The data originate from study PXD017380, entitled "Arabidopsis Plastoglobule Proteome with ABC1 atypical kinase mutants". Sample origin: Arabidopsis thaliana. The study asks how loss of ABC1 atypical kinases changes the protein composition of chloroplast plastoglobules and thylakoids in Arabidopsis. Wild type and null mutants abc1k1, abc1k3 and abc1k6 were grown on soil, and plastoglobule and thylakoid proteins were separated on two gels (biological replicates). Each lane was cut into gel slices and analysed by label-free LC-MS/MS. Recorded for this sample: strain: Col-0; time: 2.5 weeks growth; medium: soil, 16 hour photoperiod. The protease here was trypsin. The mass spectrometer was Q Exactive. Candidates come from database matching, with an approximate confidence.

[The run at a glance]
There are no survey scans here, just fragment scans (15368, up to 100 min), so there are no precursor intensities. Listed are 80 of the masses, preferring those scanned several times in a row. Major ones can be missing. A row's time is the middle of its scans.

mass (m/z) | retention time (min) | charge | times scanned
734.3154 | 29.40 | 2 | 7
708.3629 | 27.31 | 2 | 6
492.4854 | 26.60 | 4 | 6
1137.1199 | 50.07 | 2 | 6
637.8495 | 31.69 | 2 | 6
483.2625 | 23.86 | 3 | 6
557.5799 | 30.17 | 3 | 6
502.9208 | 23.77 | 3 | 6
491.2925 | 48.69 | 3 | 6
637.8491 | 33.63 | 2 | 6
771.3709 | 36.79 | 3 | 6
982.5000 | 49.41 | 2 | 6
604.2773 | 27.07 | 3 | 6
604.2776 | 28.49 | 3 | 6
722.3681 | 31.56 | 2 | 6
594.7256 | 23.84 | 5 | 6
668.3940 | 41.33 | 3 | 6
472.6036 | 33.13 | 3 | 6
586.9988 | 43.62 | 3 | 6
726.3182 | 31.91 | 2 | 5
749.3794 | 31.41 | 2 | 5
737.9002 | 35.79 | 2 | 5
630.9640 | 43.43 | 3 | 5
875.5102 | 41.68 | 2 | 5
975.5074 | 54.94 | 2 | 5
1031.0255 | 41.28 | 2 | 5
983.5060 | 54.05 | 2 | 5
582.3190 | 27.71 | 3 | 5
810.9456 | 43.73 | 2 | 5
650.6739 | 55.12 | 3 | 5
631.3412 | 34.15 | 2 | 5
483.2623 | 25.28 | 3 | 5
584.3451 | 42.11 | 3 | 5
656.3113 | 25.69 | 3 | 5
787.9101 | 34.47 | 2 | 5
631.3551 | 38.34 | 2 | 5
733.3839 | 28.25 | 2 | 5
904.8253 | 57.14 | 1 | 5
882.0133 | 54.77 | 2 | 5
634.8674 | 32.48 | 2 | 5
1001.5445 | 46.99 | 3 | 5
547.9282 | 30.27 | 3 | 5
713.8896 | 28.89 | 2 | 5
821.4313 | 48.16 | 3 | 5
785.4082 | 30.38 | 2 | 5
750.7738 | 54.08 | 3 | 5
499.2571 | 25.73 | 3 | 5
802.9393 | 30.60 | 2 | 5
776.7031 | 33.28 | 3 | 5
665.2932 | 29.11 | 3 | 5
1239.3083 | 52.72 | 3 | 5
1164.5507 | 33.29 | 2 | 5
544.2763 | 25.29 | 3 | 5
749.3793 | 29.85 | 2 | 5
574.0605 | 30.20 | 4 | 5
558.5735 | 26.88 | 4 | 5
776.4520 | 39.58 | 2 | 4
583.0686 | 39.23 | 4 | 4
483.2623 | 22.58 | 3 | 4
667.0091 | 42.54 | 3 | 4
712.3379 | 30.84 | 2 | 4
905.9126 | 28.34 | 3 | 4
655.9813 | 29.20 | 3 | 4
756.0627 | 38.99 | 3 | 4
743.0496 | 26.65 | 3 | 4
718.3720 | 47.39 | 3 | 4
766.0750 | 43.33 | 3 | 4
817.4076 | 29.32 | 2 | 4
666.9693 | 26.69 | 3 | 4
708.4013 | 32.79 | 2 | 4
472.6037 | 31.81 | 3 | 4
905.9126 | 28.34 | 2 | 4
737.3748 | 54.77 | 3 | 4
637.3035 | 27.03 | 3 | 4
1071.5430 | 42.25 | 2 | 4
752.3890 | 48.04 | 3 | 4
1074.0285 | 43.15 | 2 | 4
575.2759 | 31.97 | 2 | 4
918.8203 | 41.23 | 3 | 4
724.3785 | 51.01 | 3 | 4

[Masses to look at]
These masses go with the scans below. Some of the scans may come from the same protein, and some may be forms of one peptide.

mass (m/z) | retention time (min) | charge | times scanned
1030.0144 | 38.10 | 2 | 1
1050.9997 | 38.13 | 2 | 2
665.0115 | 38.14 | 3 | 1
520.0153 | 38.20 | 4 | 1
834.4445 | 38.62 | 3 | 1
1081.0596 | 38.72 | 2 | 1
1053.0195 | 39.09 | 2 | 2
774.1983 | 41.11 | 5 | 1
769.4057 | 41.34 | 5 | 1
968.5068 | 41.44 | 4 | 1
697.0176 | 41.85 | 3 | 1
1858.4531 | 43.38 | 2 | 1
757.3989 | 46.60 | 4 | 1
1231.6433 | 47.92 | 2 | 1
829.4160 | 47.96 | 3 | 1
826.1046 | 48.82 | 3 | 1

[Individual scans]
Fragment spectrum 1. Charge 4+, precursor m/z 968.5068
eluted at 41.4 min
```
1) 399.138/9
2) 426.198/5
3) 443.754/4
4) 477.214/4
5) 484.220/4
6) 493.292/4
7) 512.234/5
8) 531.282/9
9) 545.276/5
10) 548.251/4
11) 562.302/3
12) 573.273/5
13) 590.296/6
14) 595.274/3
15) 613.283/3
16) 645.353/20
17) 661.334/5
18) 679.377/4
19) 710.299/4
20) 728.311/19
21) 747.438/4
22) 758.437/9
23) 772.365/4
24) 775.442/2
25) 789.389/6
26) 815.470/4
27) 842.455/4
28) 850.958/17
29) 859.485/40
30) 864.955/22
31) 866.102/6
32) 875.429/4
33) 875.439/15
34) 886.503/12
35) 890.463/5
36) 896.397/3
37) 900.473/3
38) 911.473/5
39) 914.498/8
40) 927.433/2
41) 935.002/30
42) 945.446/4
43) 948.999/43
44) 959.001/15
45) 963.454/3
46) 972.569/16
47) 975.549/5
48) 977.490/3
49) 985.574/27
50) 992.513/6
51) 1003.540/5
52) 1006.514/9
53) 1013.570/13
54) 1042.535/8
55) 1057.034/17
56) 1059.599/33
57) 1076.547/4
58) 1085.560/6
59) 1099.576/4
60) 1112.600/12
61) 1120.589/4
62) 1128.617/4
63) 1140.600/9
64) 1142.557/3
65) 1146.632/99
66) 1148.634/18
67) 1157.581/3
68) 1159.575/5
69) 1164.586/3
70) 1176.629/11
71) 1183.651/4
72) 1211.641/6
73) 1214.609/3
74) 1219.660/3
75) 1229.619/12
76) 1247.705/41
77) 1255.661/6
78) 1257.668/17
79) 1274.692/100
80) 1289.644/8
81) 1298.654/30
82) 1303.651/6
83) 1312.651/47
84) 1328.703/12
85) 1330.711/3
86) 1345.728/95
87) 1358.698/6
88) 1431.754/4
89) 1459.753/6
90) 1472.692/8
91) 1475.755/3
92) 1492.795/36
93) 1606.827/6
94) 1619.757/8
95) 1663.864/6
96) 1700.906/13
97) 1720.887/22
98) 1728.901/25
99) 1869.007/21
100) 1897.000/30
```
Assignments:
1312.65  y25++
949.00  y18++
1247.71  b12+
1897.00  y18+
985.57  b10+
1728.90  y16+
864.96  y16++
1148.63  b11+
1057.03  y20++
886.50  b9+
1140.60  y10+
1006.51  y19++
1211.64  y11+
1358.70  y12+
1303.65  y25-H2O++
1459.75  y13+
890.46  y8+
1003.54  y9+
512.23  int PADDL
493.29  b10++
815.47  b8+
875.43  y25+++
1120.59  b22++
443.75  b9++
562.30  y10-NH3++
613.28  int PADDLT
900.47  y17++
775.44  y7+
Best candidate: KGSITSIQAVYVPADDLTDPAPATTFAHLDATTVLS(+27.99)R - uncertain; alternatively KGSITSIQAVYVPADDLTDPAPATTFAHLDAT(+27.99)TVLSR - outside chance; alternatively KGSITSIQAVYVPADDLTDPAPATTFAHLDATT(+27.99)VLSR - outside chance

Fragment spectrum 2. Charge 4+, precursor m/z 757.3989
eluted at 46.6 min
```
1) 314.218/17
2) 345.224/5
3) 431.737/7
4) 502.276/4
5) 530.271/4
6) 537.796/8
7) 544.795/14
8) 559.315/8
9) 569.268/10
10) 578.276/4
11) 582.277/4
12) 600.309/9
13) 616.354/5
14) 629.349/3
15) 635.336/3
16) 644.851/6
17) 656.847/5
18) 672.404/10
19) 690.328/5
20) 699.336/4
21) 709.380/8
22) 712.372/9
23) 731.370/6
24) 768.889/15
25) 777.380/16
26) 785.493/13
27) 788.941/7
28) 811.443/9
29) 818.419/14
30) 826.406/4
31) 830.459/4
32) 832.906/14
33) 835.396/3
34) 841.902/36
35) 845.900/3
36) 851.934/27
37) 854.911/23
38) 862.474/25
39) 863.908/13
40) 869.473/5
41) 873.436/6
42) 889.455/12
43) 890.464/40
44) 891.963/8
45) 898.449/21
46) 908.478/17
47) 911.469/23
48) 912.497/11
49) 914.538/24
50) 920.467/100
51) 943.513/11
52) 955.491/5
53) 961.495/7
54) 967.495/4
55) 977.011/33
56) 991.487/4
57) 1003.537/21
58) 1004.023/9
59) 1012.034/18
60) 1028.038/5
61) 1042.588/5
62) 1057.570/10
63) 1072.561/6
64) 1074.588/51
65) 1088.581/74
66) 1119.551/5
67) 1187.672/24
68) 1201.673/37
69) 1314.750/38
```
Assignments:
920.47  y16++
1088.58  y9+
1074.59  b9+
890.46  b7+
977.01  y17++
862.47  a7+
1187.67  b10+
854.91  y15-H2O++
1003.54  b8+
777.38  b6+
544.80  y9++
863.91  y15++
1057.57  b9-NH3+
709.38  y12++
537.80  b9++
961.50  b17-NH3++
644.85  y11++
873.44  b7-NH3+
869.47  y23+++
345.22  y3+
502.28  b8++
826.41  y14-H2O++
835.40  y14++
Best candidate: YKELQDIIAILGLDELSEEDRLTVAR and an aluminium ion in place of three protons (+23.958 Da), position not fixed by the fragments - uncertain

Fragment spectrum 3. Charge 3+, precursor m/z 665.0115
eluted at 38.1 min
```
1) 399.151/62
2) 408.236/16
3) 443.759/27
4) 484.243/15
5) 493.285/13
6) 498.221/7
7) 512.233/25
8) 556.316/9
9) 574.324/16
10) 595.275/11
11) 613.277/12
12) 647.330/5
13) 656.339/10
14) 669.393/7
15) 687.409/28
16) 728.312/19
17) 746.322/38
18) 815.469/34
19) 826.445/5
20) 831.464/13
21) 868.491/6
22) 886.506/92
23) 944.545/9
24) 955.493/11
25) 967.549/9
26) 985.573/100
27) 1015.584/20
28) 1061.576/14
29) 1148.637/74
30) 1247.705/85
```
Assignments:
985.57  b10+
886.51  b9+
1247.71  b12+
1148.64  b11+
399.15  int PADD
746.32  y7+
815.47  b8+
687.41  b7+
443.76  b9++
728.31  y7-H2O+
574.32  b6+
408.24  b8++
493.29  b10++
556.32  b6-H2O+
669.39  b7-H2O+
868.49  b9-H2O+
Best candidate: KGSITSIQAVYVPADDLTD - probable

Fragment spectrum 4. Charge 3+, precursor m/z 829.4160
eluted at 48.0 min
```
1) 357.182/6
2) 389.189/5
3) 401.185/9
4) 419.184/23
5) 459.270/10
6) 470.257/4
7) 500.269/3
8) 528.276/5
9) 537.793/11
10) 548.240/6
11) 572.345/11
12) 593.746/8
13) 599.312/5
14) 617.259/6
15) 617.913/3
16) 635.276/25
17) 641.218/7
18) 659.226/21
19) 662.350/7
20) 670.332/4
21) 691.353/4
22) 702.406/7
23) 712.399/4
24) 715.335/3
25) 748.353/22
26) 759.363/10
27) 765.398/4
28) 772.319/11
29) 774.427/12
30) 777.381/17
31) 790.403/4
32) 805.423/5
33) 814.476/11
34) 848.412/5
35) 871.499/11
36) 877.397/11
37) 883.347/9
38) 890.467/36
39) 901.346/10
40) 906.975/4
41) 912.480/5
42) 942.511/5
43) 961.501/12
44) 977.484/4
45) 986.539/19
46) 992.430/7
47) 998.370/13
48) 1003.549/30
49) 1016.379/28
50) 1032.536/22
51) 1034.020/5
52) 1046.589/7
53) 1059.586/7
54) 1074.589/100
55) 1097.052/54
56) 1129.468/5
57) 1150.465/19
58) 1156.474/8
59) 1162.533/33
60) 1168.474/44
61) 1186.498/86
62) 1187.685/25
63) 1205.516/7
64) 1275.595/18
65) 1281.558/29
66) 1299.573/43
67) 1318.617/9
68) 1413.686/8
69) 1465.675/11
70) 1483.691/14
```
Assignments:
1074.59  b9+
1186.50  y10+
1168.47  y10-H2O+
1299.57  y11+
890.47  b7+
1003.55  b8+
1281.56  y11-H2O+
1016.38  y8+
1187.69  b10+
635.28  y5+
419.18  y3+
748.35  y6+
777.38  b6+
1483.69  y13+
998.37  y8-H2O+
961.50  b17-NH3++
877.40  y7+
537.79  b9++
1465.68  y13-H2O+
759.36  b6-H2O+
401.19  y3-H2O+
593.75  y10++
662.35  b5+
1046.59  a9+
548.24  y4+
617.26  y5-H2O+
1129.47  y9+
805.42  b14++
389.19  b6++
Best candidate: YKELQDIIAILGLDELSEEDR with an aluminium ion in place of three protons (+23.958 Da); the site is not settled - probable

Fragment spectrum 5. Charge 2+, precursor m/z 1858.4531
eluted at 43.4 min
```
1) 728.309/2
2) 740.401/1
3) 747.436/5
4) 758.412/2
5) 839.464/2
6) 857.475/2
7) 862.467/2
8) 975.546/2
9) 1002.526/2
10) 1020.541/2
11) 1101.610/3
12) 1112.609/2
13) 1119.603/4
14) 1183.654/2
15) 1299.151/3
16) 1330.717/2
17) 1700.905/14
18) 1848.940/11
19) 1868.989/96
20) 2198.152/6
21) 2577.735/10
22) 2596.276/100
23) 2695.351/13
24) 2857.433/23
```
Assignments:
2596.28  y25+
1868.99  y18+
1700.91  y16+
2695.35  y26+
1848.94  parent-H2O++
2198.15  y21+
747.44  y7+
1119.60  b11+
1101.61  b11-H2O+
857.48  b9+
862.47  y8+
1002.53  b10-H2O+
839.46  b9-H2O+
975.55  y9+
1183.65  y11+
1020.54  b10+
1112.61  y10+
1330.72  y12+
758.41  b8+
740.40  b8-H2O+
Best candidate: GSITSIQAVYVPADDLTDPAPATTFAHLDATTVLSR as its M+1 isotope - probable

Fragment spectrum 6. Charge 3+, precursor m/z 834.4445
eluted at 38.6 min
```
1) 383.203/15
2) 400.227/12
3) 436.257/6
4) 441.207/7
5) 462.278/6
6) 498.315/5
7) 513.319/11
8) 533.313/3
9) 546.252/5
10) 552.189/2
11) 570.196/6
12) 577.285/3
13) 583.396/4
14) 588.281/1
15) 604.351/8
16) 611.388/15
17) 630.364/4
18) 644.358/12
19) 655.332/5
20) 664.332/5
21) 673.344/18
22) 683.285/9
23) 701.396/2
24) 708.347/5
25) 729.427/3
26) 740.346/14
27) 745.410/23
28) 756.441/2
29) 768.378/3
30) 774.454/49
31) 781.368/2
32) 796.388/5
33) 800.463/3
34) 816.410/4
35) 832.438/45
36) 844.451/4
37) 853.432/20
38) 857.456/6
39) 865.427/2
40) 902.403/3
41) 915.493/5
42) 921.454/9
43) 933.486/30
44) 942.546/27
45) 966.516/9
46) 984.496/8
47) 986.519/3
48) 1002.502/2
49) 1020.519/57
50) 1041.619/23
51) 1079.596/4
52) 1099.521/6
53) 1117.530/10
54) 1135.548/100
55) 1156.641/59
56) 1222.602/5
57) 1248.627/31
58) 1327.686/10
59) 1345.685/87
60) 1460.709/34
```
Assignments:
1135.55  y10+
1345.69  y12+
1156.64  b12+
1020.52  y9+
774.45  b8+
832.44  y7+
1460.71  y13+
1248.63  y11+
933.49  y8+
942.55  b10+
1041.62  b11+
745.41  y6+
673.34  y12++
383.20  y3-NH3+
611.39  b7+
400.23  y3+
644.36  y5+
513.32  y4+
1117.53  y10-H2O+
1327.69  y12-H2O+
436.26  b9++
583.40  a7+
756.44  b8-H2O+
Best candidate: GLAAKGIYPAVDPLDSTSTMLQPR - secure

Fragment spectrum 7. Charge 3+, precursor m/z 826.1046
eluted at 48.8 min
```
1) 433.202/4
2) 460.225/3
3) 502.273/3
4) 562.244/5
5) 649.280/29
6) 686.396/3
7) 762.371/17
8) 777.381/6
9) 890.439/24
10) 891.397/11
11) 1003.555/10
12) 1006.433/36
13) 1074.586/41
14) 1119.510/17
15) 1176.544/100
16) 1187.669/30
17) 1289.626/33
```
Assignments:
1176.54  y10+
1074.59  b9+
1006.43  y8+
1289.63  y11+
1187.67  b10+
649.28  y5+
762.37  y6+
1119.51  y9+
891.40  y7+
1003.56  b8+
777.38  b6+
562.24  y4+
433.20  y3+
502.27  b8++
Best candidate: YKELQDIIAILGLDELSEE(+14.02)DR - outside chance; alternatively YKELQDIIAILGLDELSEED(+14.02)R - outside chance; alternatively YKELQDIIAILGLDELSE(+14.02)EDR - outside chance

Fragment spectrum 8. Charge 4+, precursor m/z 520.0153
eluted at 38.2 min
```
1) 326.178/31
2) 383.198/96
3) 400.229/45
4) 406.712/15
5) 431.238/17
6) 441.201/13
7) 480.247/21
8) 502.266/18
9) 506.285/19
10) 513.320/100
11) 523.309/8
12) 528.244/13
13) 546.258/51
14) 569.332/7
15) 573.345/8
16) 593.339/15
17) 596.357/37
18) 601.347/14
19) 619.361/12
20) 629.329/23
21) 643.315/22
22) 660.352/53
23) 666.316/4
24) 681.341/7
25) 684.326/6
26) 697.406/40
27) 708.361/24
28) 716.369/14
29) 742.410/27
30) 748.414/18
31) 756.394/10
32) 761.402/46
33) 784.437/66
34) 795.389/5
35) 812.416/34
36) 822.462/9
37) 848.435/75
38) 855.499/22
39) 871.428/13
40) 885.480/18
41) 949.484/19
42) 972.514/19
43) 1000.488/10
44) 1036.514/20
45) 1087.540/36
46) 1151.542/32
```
Assignments:
513.32  y4+
383.20  int PAVD
848.44  y7+
784.44  y7-CH4SO+
660.35  y5+
761.40  y6+
400.23  y3+
697.41  y6-CH4SO+
596.36  y5-CH4SO+
1087.54  y10-CH4SO+
1151.54  y10+
480.25  int PAVDP
1036.51  y9+
949.48  y8+
972.51  y9-CH4SO+
885.48  y8-CH4SO+
502.27  b5+
431.24  b4+
601.35  b6+
716.37  b7+
441.20  int DPLD
573.35  a6+
681.34  y12++
Best candidate: GIYPAVDPLDSTSTM(+15.99)LQPR - secure

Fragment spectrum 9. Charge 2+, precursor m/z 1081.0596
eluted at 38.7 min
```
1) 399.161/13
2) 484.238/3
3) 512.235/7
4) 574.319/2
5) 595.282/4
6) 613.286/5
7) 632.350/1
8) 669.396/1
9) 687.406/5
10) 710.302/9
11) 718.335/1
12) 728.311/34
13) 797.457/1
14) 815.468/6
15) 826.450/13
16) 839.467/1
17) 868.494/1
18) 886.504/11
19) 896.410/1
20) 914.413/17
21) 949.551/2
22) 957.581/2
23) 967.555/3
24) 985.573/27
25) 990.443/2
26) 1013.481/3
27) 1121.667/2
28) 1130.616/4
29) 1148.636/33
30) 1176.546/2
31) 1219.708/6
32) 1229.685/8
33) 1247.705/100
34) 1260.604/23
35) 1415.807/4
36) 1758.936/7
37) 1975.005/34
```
Against scan 3, this peptide measures about 168.09 Da heavier. Shared peaks include scan 3's b6+, b7+, b8+, b9+, b10+, b11+ and b12+. Moved by the same mass: that scan's y7+ to 914.41 (y9+ here).
Assignments:
1247.71  b12+
728.31  y7-H2O+
1975.01  b19+
1148.64  b11+
985.57  b10+
914.41  y9+
886.50  b9+
1229.69  b12-H2O+
512.24  int PADDL
1758.94  b17+
815.47  b8+
1219.71  a12+
613.29  y6-H2O+
687.41  b7+
1130.62  b11-H2O+
1415.81  b14+
967.56  b10-H2O+
1013.48  y10+
574.32  b6+
957.58  a10+
1176.55  y11+
797.46  b8-H2O+
896.41  y9-H2O+
868.49  b9-H2O+
669.40  b7-H2O+
Best candidate: KGSITSIQAVYVPADDLTDPA - secure

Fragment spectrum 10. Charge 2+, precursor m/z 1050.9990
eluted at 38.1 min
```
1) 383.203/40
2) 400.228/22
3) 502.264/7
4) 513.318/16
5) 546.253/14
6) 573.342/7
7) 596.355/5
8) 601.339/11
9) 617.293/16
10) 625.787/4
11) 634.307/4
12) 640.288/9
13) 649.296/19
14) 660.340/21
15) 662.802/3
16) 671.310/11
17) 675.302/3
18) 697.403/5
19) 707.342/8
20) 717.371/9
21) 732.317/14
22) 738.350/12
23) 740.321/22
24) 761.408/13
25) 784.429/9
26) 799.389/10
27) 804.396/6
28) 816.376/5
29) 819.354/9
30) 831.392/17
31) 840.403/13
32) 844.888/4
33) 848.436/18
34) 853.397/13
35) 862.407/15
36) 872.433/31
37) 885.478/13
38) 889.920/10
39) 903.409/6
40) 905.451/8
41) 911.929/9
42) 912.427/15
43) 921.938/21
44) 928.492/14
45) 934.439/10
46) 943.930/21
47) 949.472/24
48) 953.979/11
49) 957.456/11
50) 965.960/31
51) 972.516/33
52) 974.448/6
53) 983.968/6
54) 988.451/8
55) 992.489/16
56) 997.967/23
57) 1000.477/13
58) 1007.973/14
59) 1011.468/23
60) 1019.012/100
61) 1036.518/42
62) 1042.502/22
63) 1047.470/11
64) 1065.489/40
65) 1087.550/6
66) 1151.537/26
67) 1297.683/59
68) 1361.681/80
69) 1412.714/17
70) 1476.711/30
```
Against scan 8, the neutral mass is about 23.95 Da heavier. The peaks in common include scan 8's y3+, y4+, y5+, y6+, y7+, y8+, y9+ and y10+. Moved by the same mass: that scan's b7+ to 740.32.
Assignments:
1361.68  y12+
1297.68  y12-CH4SO+
1036.52  y9+
383.20  y3-NH3+
1065.49  b10+
972.52  y9-CH4SO+
965.96  y17++
1151.54  y10+
949.47  y8+
740.32  b7+
1042.50  parent-NH3++
400.23  y3+
660.34  y5+
848.44  y7+
831.39  y7-NH3+
617.29  int PAVD(+23.96)PL
513.32  y4+
761.41  y6+
885.48  y8-CH4SO+
1047.47  b10-H2O+
601.34  b6+
819.35  b8-H2O+
502.26  b5+
573.34  a6+
1087.55  y10-CH4SO+
697.40  y6-CH4SO+
596.36  y5-CH4SO+
Best candidate: GIYPAVDPLDSTSTM(+15.99)LQPR + an aluminium ion in place of three protons (+23.958 Da) (site open) - probable

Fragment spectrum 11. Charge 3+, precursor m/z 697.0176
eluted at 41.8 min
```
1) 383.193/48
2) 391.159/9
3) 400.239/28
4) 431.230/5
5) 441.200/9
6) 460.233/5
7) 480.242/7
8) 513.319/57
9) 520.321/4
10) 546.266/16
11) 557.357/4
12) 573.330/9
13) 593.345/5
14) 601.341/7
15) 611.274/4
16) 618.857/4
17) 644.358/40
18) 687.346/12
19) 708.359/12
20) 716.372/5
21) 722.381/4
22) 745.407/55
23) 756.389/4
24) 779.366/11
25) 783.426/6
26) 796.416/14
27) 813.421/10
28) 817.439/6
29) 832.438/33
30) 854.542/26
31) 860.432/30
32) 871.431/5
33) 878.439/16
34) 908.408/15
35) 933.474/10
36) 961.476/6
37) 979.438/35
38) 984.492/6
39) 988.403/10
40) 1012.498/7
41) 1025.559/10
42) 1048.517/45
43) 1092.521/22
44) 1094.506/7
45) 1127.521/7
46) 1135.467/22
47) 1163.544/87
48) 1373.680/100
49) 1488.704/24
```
Assignments:
1373.68  y12+
1163.54  y10+
513.32  y4+
745.41  y6+
383.19  int PAVD
1048.52  y9+
644.36  y5+
860.43  y7+
400.24  y3+
1488.70  y13+
878.44  y16++
687.35  y12++
813.42  b8+
441.20  int DPLD
601.34  b6+
961.48  y8+
716.37  b7+
431.23  b4+
Best candidate: GIYPAVDPLDSTS(+27.99)TMLQPR - uncertain; alternatively GIYPAVDPLDS(+27.99)TSTMLQPR - outside chance; alternatively GIYPAVDPLDST(+27.99)STMLQPR - outside chance

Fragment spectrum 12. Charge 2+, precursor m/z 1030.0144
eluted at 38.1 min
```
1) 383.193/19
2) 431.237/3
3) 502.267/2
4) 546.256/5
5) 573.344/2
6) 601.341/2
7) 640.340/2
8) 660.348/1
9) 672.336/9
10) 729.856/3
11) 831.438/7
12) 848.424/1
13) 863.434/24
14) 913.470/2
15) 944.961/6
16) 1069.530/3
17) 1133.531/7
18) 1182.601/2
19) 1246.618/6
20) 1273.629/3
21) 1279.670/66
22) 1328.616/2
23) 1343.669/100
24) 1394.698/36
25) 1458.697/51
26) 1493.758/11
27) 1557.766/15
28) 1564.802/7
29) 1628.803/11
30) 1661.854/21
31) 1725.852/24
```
Assignments:
1343.67  y12+
1279.67  y12-CH4SO+
1458.70  y13+
1394.70  y13-CH4SO+
863.43  y16++
1725.85  y16+
1661.85  y16-CH4SO+
383.19  int PAVD
1557.77  y14+
1628.80  y15+
1493.76  y14-CH4SO+
672.34  y12++
1564.80  y15-CH4SO+
1133.53  y10+
944.96  y17++
1246.62  y11+
1069.53  y10-CH4SO+
729.86  y13++
431.24  b4+
640.34  y12-CH4SO++
573.34  a6+
601.34  b6+
502.27  b5+
660.35  y5+
848.42  y7+
Best candidate: GIYPAVDPLD(-18.01)STSTM(+15.99)LQPR - uncertain; alternatively GIYPAVDPLDST(-18.01)STM(+15.99)LQPR - outside chance; alternatively GIYPAVDPLDS(-18.01)TSTM(+15.99)LQPR - outside chance; alternatively GIYPAVDPLDSTS(-18.01)TM(+15.99)LQPR - outside chance

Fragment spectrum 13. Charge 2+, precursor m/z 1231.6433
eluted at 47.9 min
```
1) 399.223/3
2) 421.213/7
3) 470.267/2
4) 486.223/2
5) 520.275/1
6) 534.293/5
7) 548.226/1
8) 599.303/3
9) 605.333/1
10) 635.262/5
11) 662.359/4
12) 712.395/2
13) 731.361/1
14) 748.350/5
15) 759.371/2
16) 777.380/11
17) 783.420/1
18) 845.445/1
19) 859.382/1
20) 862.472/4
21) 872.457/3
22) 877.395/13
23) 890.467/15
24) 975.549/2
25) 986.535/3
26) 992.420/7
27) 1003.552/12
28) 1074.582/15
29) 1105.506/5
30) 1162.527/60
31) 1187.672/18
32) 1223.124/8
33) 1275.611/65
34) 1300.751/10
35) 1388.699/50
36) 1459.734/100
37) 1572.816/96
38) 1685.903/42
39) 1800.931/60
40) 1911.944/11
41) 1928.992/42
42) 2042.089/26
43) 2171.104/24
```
Against scan 4, the neutral mass is about 23.95 Da lighter. Recurring here: that scan's b7+, b8+, b9+, b10+, y4+, y5+, y6+ and y7+. Shifted by that mass: that scan's y8+ to 992.42, y9+ to 1105.51, y10+ to 1162.53, y11+ to 1275.61, y13+ to 1459.73.
Assignments:
1459.73  y13+
1572.82  y14+
1275.61  y11+
1162.53  y10+
1800.93  y16+
1388.70  y12+
1928.99  y17+
1685.90  y15+
2042.09  y18+
2171.10  y19+
1187.67  b10+
1074.58  b9+
890.47  b7+
877.40  y7+
1003.55  b8+
1911.94  y17-NH3+
777.38  b6+
1300.75  b11+
1223.12  parent-NH3++
992.42  y8+
421.21  b3+
748.35  y6+
534.29  b4+
1105.51  y9+
635.26  y5+
862.47  a7+
662.36  b5+
872.46  b7-H2O+
399.22  int LGLD
986.54  b8-NH3+
975.55  a8+
759.37  b6-H2O+
486.22  int ELQD
548.23  y4+
859.38  y7-H2O+
Best candidate: YKELQDIIAILGLDELSEEDR - secure

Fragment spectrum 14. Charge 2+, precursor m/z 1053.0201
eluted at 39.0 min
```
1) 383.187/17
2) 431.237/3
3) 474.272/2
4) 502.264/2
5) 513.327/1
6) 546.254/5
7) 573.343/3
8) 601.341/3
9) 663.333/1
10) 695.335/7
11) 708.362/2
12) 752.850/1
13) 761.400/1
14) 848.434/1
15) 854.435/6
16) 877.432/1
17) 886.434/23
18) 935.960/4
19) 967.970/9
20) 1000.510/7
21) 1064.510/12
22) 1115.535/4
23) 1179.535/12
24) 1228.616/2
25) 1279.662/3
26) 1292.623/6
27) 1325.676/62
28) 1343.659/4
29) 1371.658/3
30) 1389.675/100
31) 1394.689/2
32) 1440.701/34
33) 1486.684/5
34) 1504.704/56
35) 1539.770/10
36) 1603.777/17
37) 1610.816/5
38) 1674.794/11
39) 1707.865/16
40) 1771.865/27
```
Against scan 8, this peptide measures about 27.99 Da heavier. Shared peaks include scan 8's b5+, b6+, y6+ and y7+. Shifted by that mass, divided by the ion's charge: that scan's y9+ to 1064.51, y10+ to 1179.54, y12++ to 695.34.
Assignments:
1389.68  y12+
1325.68  y12-CH4SO+
1504.70  y13+
1440.70  y13-CH4SO+
1771.87  y16+
886.43  y16++
1603.78  y14+
1707.87  y16-CH4SO+
1179.54  y10+
1064.51  y9+
1674.79  y15+
1539.77  y14-CH4SO+
967.97  y17++
695.34  y12++
1000.51  y9-CH4SO+
854.44  y16-CH4SO++
1292.62  y11+
1610.82  y15-CH4SO+
1486.68  y13-H2O+
1115.54  y10-CH4SO+
1371.66  y12-H2O+
573.34  a6+
601.34  b6+
502.26  b5+
474.27  a5+
1228.62  y11-CH4SO+
752.85  y13++
877.43  y16-H2O++
761.40  y6+
848.43  y7+
Best candidate: GIYPAVDPLDS(+27.99)TSTM(+15.99)LQPR - uncertain; alternatively GIYPAVDPLDST(+27.99)STM(+15.99)LQPR - outside chance

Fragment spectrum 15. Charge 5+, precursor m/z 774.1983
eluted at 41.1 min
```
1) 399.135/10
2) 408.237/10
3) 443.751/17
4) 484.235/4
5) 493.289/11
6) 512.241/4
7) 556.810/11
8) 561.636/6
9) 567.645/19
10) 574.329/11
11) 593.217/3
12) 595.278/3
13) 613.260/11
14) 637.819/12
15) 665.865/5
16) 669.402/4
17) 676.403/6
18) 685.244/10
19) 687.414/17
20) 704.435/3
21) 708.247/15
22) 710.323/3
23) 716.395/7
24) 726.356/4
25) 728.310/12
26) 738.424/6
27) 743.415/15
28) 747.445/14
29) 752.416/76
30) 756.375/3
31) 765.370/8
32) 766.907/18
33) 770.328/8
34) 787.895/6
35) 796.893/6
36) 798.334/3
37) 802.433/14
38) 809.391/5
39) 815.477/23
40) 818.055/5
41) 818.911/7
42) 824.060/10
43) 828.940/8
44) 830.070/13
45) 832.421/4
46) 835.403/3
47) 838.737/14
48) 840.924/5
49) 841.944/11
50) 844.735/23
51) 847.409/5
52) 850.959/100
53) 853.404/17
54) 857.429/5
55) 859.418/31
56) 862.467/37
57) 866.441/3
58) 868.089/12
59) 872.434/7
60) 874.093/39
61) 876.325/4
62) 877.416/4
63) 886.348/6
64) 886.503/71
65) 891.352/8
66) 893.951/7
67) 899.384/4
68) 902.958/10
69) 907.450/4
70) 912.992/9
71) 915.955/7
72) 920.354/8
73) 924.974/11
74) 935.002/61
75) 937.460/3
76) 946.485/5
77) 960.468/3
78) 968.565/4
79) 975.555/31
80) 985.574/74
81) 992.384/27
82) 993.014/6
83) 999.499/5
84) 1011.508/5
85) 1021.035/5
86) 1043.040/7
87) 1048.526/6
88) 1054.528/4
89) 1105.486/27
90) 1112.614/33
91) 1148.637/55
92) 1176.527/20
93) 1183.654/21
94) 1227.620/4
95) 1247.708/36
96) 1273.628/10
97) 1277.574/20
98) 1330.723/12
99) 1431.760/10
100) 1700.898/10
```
Against scan 9, the neutral mass is about 1705.85 Da heavier. Recurring here: that scan's b6+, b7+, b8+, b9+, b10+, b11+ and b12+.
Assignments:
850.96  y16++
985.57  b10+
886.50  b9+
935.00  y18++
1148.64  b11+
874.09  y25+++
862.47  y8+
1247.71  b12+
1112.61  y10+
975.56  y9+
815.48  b8+
1183.65  y11+
567.65  y16+++
766.91  y14++
687.41  b7+
443.75  b9++
747.45  y7+
802.43  y15++
1330.72  y12+
574.33  b6+
493.29  b10++
841.94  y16-H2O++
556.81  y10++
408.24  b8++
1431.76  y13+
1700.90  y16+
716.40  y13++
1043.04  y20++
1048.53  b20++
676.40  y6+
665.87  y12++
818.06  y23+++
669.40  b7-H2O+
835.40  b16++
Best candidate: KGSITSIQAVYVPADDLTDPAPATTFAHLDATTVLSR with an aluminium ion in place of three protons (+23.958 Da) (unlocalised) - probable

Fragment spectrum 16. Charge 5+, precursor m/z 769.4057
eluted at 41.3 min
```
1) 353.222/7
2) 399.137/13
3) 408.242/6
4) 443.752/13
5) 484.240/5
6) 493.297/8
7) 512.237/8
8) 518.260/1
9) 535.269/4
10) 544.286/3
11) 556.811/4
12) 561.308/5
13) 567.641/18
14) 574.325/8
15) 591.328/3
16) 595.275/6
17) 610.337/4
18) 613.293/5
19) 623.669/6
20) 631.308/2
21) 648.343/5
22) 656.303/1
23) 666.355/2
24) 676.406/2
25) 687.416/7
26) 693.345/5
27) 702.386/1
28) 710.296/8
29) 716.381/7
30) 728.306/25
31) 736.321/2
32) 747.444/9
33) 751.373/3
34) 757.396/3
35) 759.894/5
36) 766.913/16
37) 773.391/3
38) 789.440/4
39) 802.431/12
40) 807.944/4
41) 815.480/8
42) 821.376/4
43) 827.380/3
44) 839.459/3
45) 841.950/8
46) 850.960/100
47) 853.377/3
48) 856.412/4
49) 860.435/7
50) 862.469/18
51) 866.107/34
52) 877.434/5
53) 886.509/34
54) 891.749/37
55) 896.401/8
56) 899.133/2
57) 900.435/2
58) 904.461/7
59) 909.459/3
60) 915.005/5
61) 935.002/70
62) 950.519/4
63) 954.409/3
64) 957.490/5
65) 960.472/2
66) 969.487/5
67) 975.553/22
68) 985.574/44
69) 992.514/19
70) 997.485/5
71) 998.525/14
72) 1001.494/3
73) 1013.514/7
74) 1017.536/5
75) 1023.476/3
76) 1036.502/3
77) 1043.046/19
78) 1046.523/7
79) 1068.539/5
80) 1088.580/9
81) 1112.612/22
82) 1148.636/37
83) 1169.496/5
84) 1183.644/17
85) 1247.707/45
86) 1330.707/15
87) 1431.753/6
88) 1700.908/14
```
Compared with scan 15, the neutral mass is about 23.96 Da lighter. Shared peaks include scan 15's y13++, y14++, y15++, y16+, y16++, y16+++, y18++ and y20++. Moved by the same mass, divided by the ion's charge: that scan's y25+++ to 866.11.
Assignments:
850.96  y16++
935.00  y18++
1247.71  b12+
985.57  b10+
1148.64  b11+
886.51  b9+
866.11  y25+++
1112.61  y10+
975.55  y9+
1043.05  y20++
992.51  y19++
862.47  y8+
567.64  y16+++
1183.64  y11+
766.91  y14++
1330.71  y12+
1700.91  y16+
443.75  b9++
802.43  y15++
747.44  y7+
493.30  b10++
512.24  int PADDL
841.95  y16-H2O++
574.33  b6+
815.48  b8+
716.38  y13++
687.42  b7+
1431.75  y13+
408.24  b8++
623.67  y18+++
556.81  y10++
591.33  y17+++
757.40  b15-NH3++
899.13  y26+++
676.41  y6+
Best candidate: KGSITSIQAVYVPADDLTDPAPATTFAHLDATTVLSR - secure

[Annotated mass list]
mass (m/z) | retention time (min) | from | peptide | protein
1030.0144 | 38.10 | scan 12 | GIYPAVDPLD(-18.01)STSTM(+15.99)LQPR (site uncertain) | atpB
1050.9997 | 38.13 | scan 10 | GIYPAVDPLDSTSTM(+15.99)LQPR, carrying an aluminium ion in place of three protons (+23.958 Da) at an undetermined site | atpB
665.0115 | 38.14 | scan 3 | KGSITSIQAVYVPADDLTD | atpB
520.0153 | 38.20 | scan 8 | GIYPAVDPLDSTSTM(+15.99)LQPR | atpB
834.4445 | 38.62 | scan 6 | GLAAKGIYPAVDPLDSTSTMLQPR | atpB
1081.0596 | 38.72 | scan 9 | KGSITSIQAVYVPADDLTDPA | atpB
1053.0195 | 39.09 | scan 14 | GIYPAVDPLDS(+27.99)TSTM(+15.99)LQPR (site uncertain) | atpB
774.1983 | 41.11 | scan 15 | KGSITSIQAVYVPADDLTDPAPATTFAHLDATTVLSR + an aluminium ion in place of three protons (+23.958 Da) (site open) | atpB
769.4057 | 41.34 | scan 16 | KGSITSIQAVYVPADDLTDPAPATTFAHLDATTVLSR | atpB
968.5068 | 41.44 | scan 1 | KGSITSIQAVYVPADDLTDPAPATTFAHLDATTVLS(+27.99)R (only a guess) | atpB, if the peptide is right
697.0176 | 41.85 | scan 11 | GIYPAVDPLDSTS(+27.99)TMLQPR (site uncertain) | atpB
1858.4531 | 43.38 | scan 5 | GSITSIQAVYVPADDLTDPAPATTFAHLDATTVLSR as its M+1 isotope | atpB
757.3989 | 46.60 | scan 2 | YKELQDIIAILGLDELSEEDRLTVAR, carrying an aluminium ion in place of three protons (+23.958 Da) at an undetermined site (only a guess) | atpB, if the peptide is right
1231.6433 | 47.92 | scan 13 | YKELQDIIAILGLDELSEEDR | atpB
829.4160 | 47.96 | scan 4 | YKELQDIIAILGLDELSEEDR with an aluminium ion in place of three protons (+23.958 Da) (unlocalised) | atpB
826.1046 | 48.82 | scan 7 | YKELQDIIAILGLDELSEE(+14.02)DR (site uncertain) | atpB

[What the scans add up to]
- Scans 3, 4, 5, 6, 7, 8, 9, 10, 11, 12, 13, 14, 15 and 16: 7 peptides of ATP synthase subunit beta, chloroplastic (atpB, P19366). These scans cover residues 318-378 and 398-418 of its 498 residues. Scans 1 and 2 may belong here too.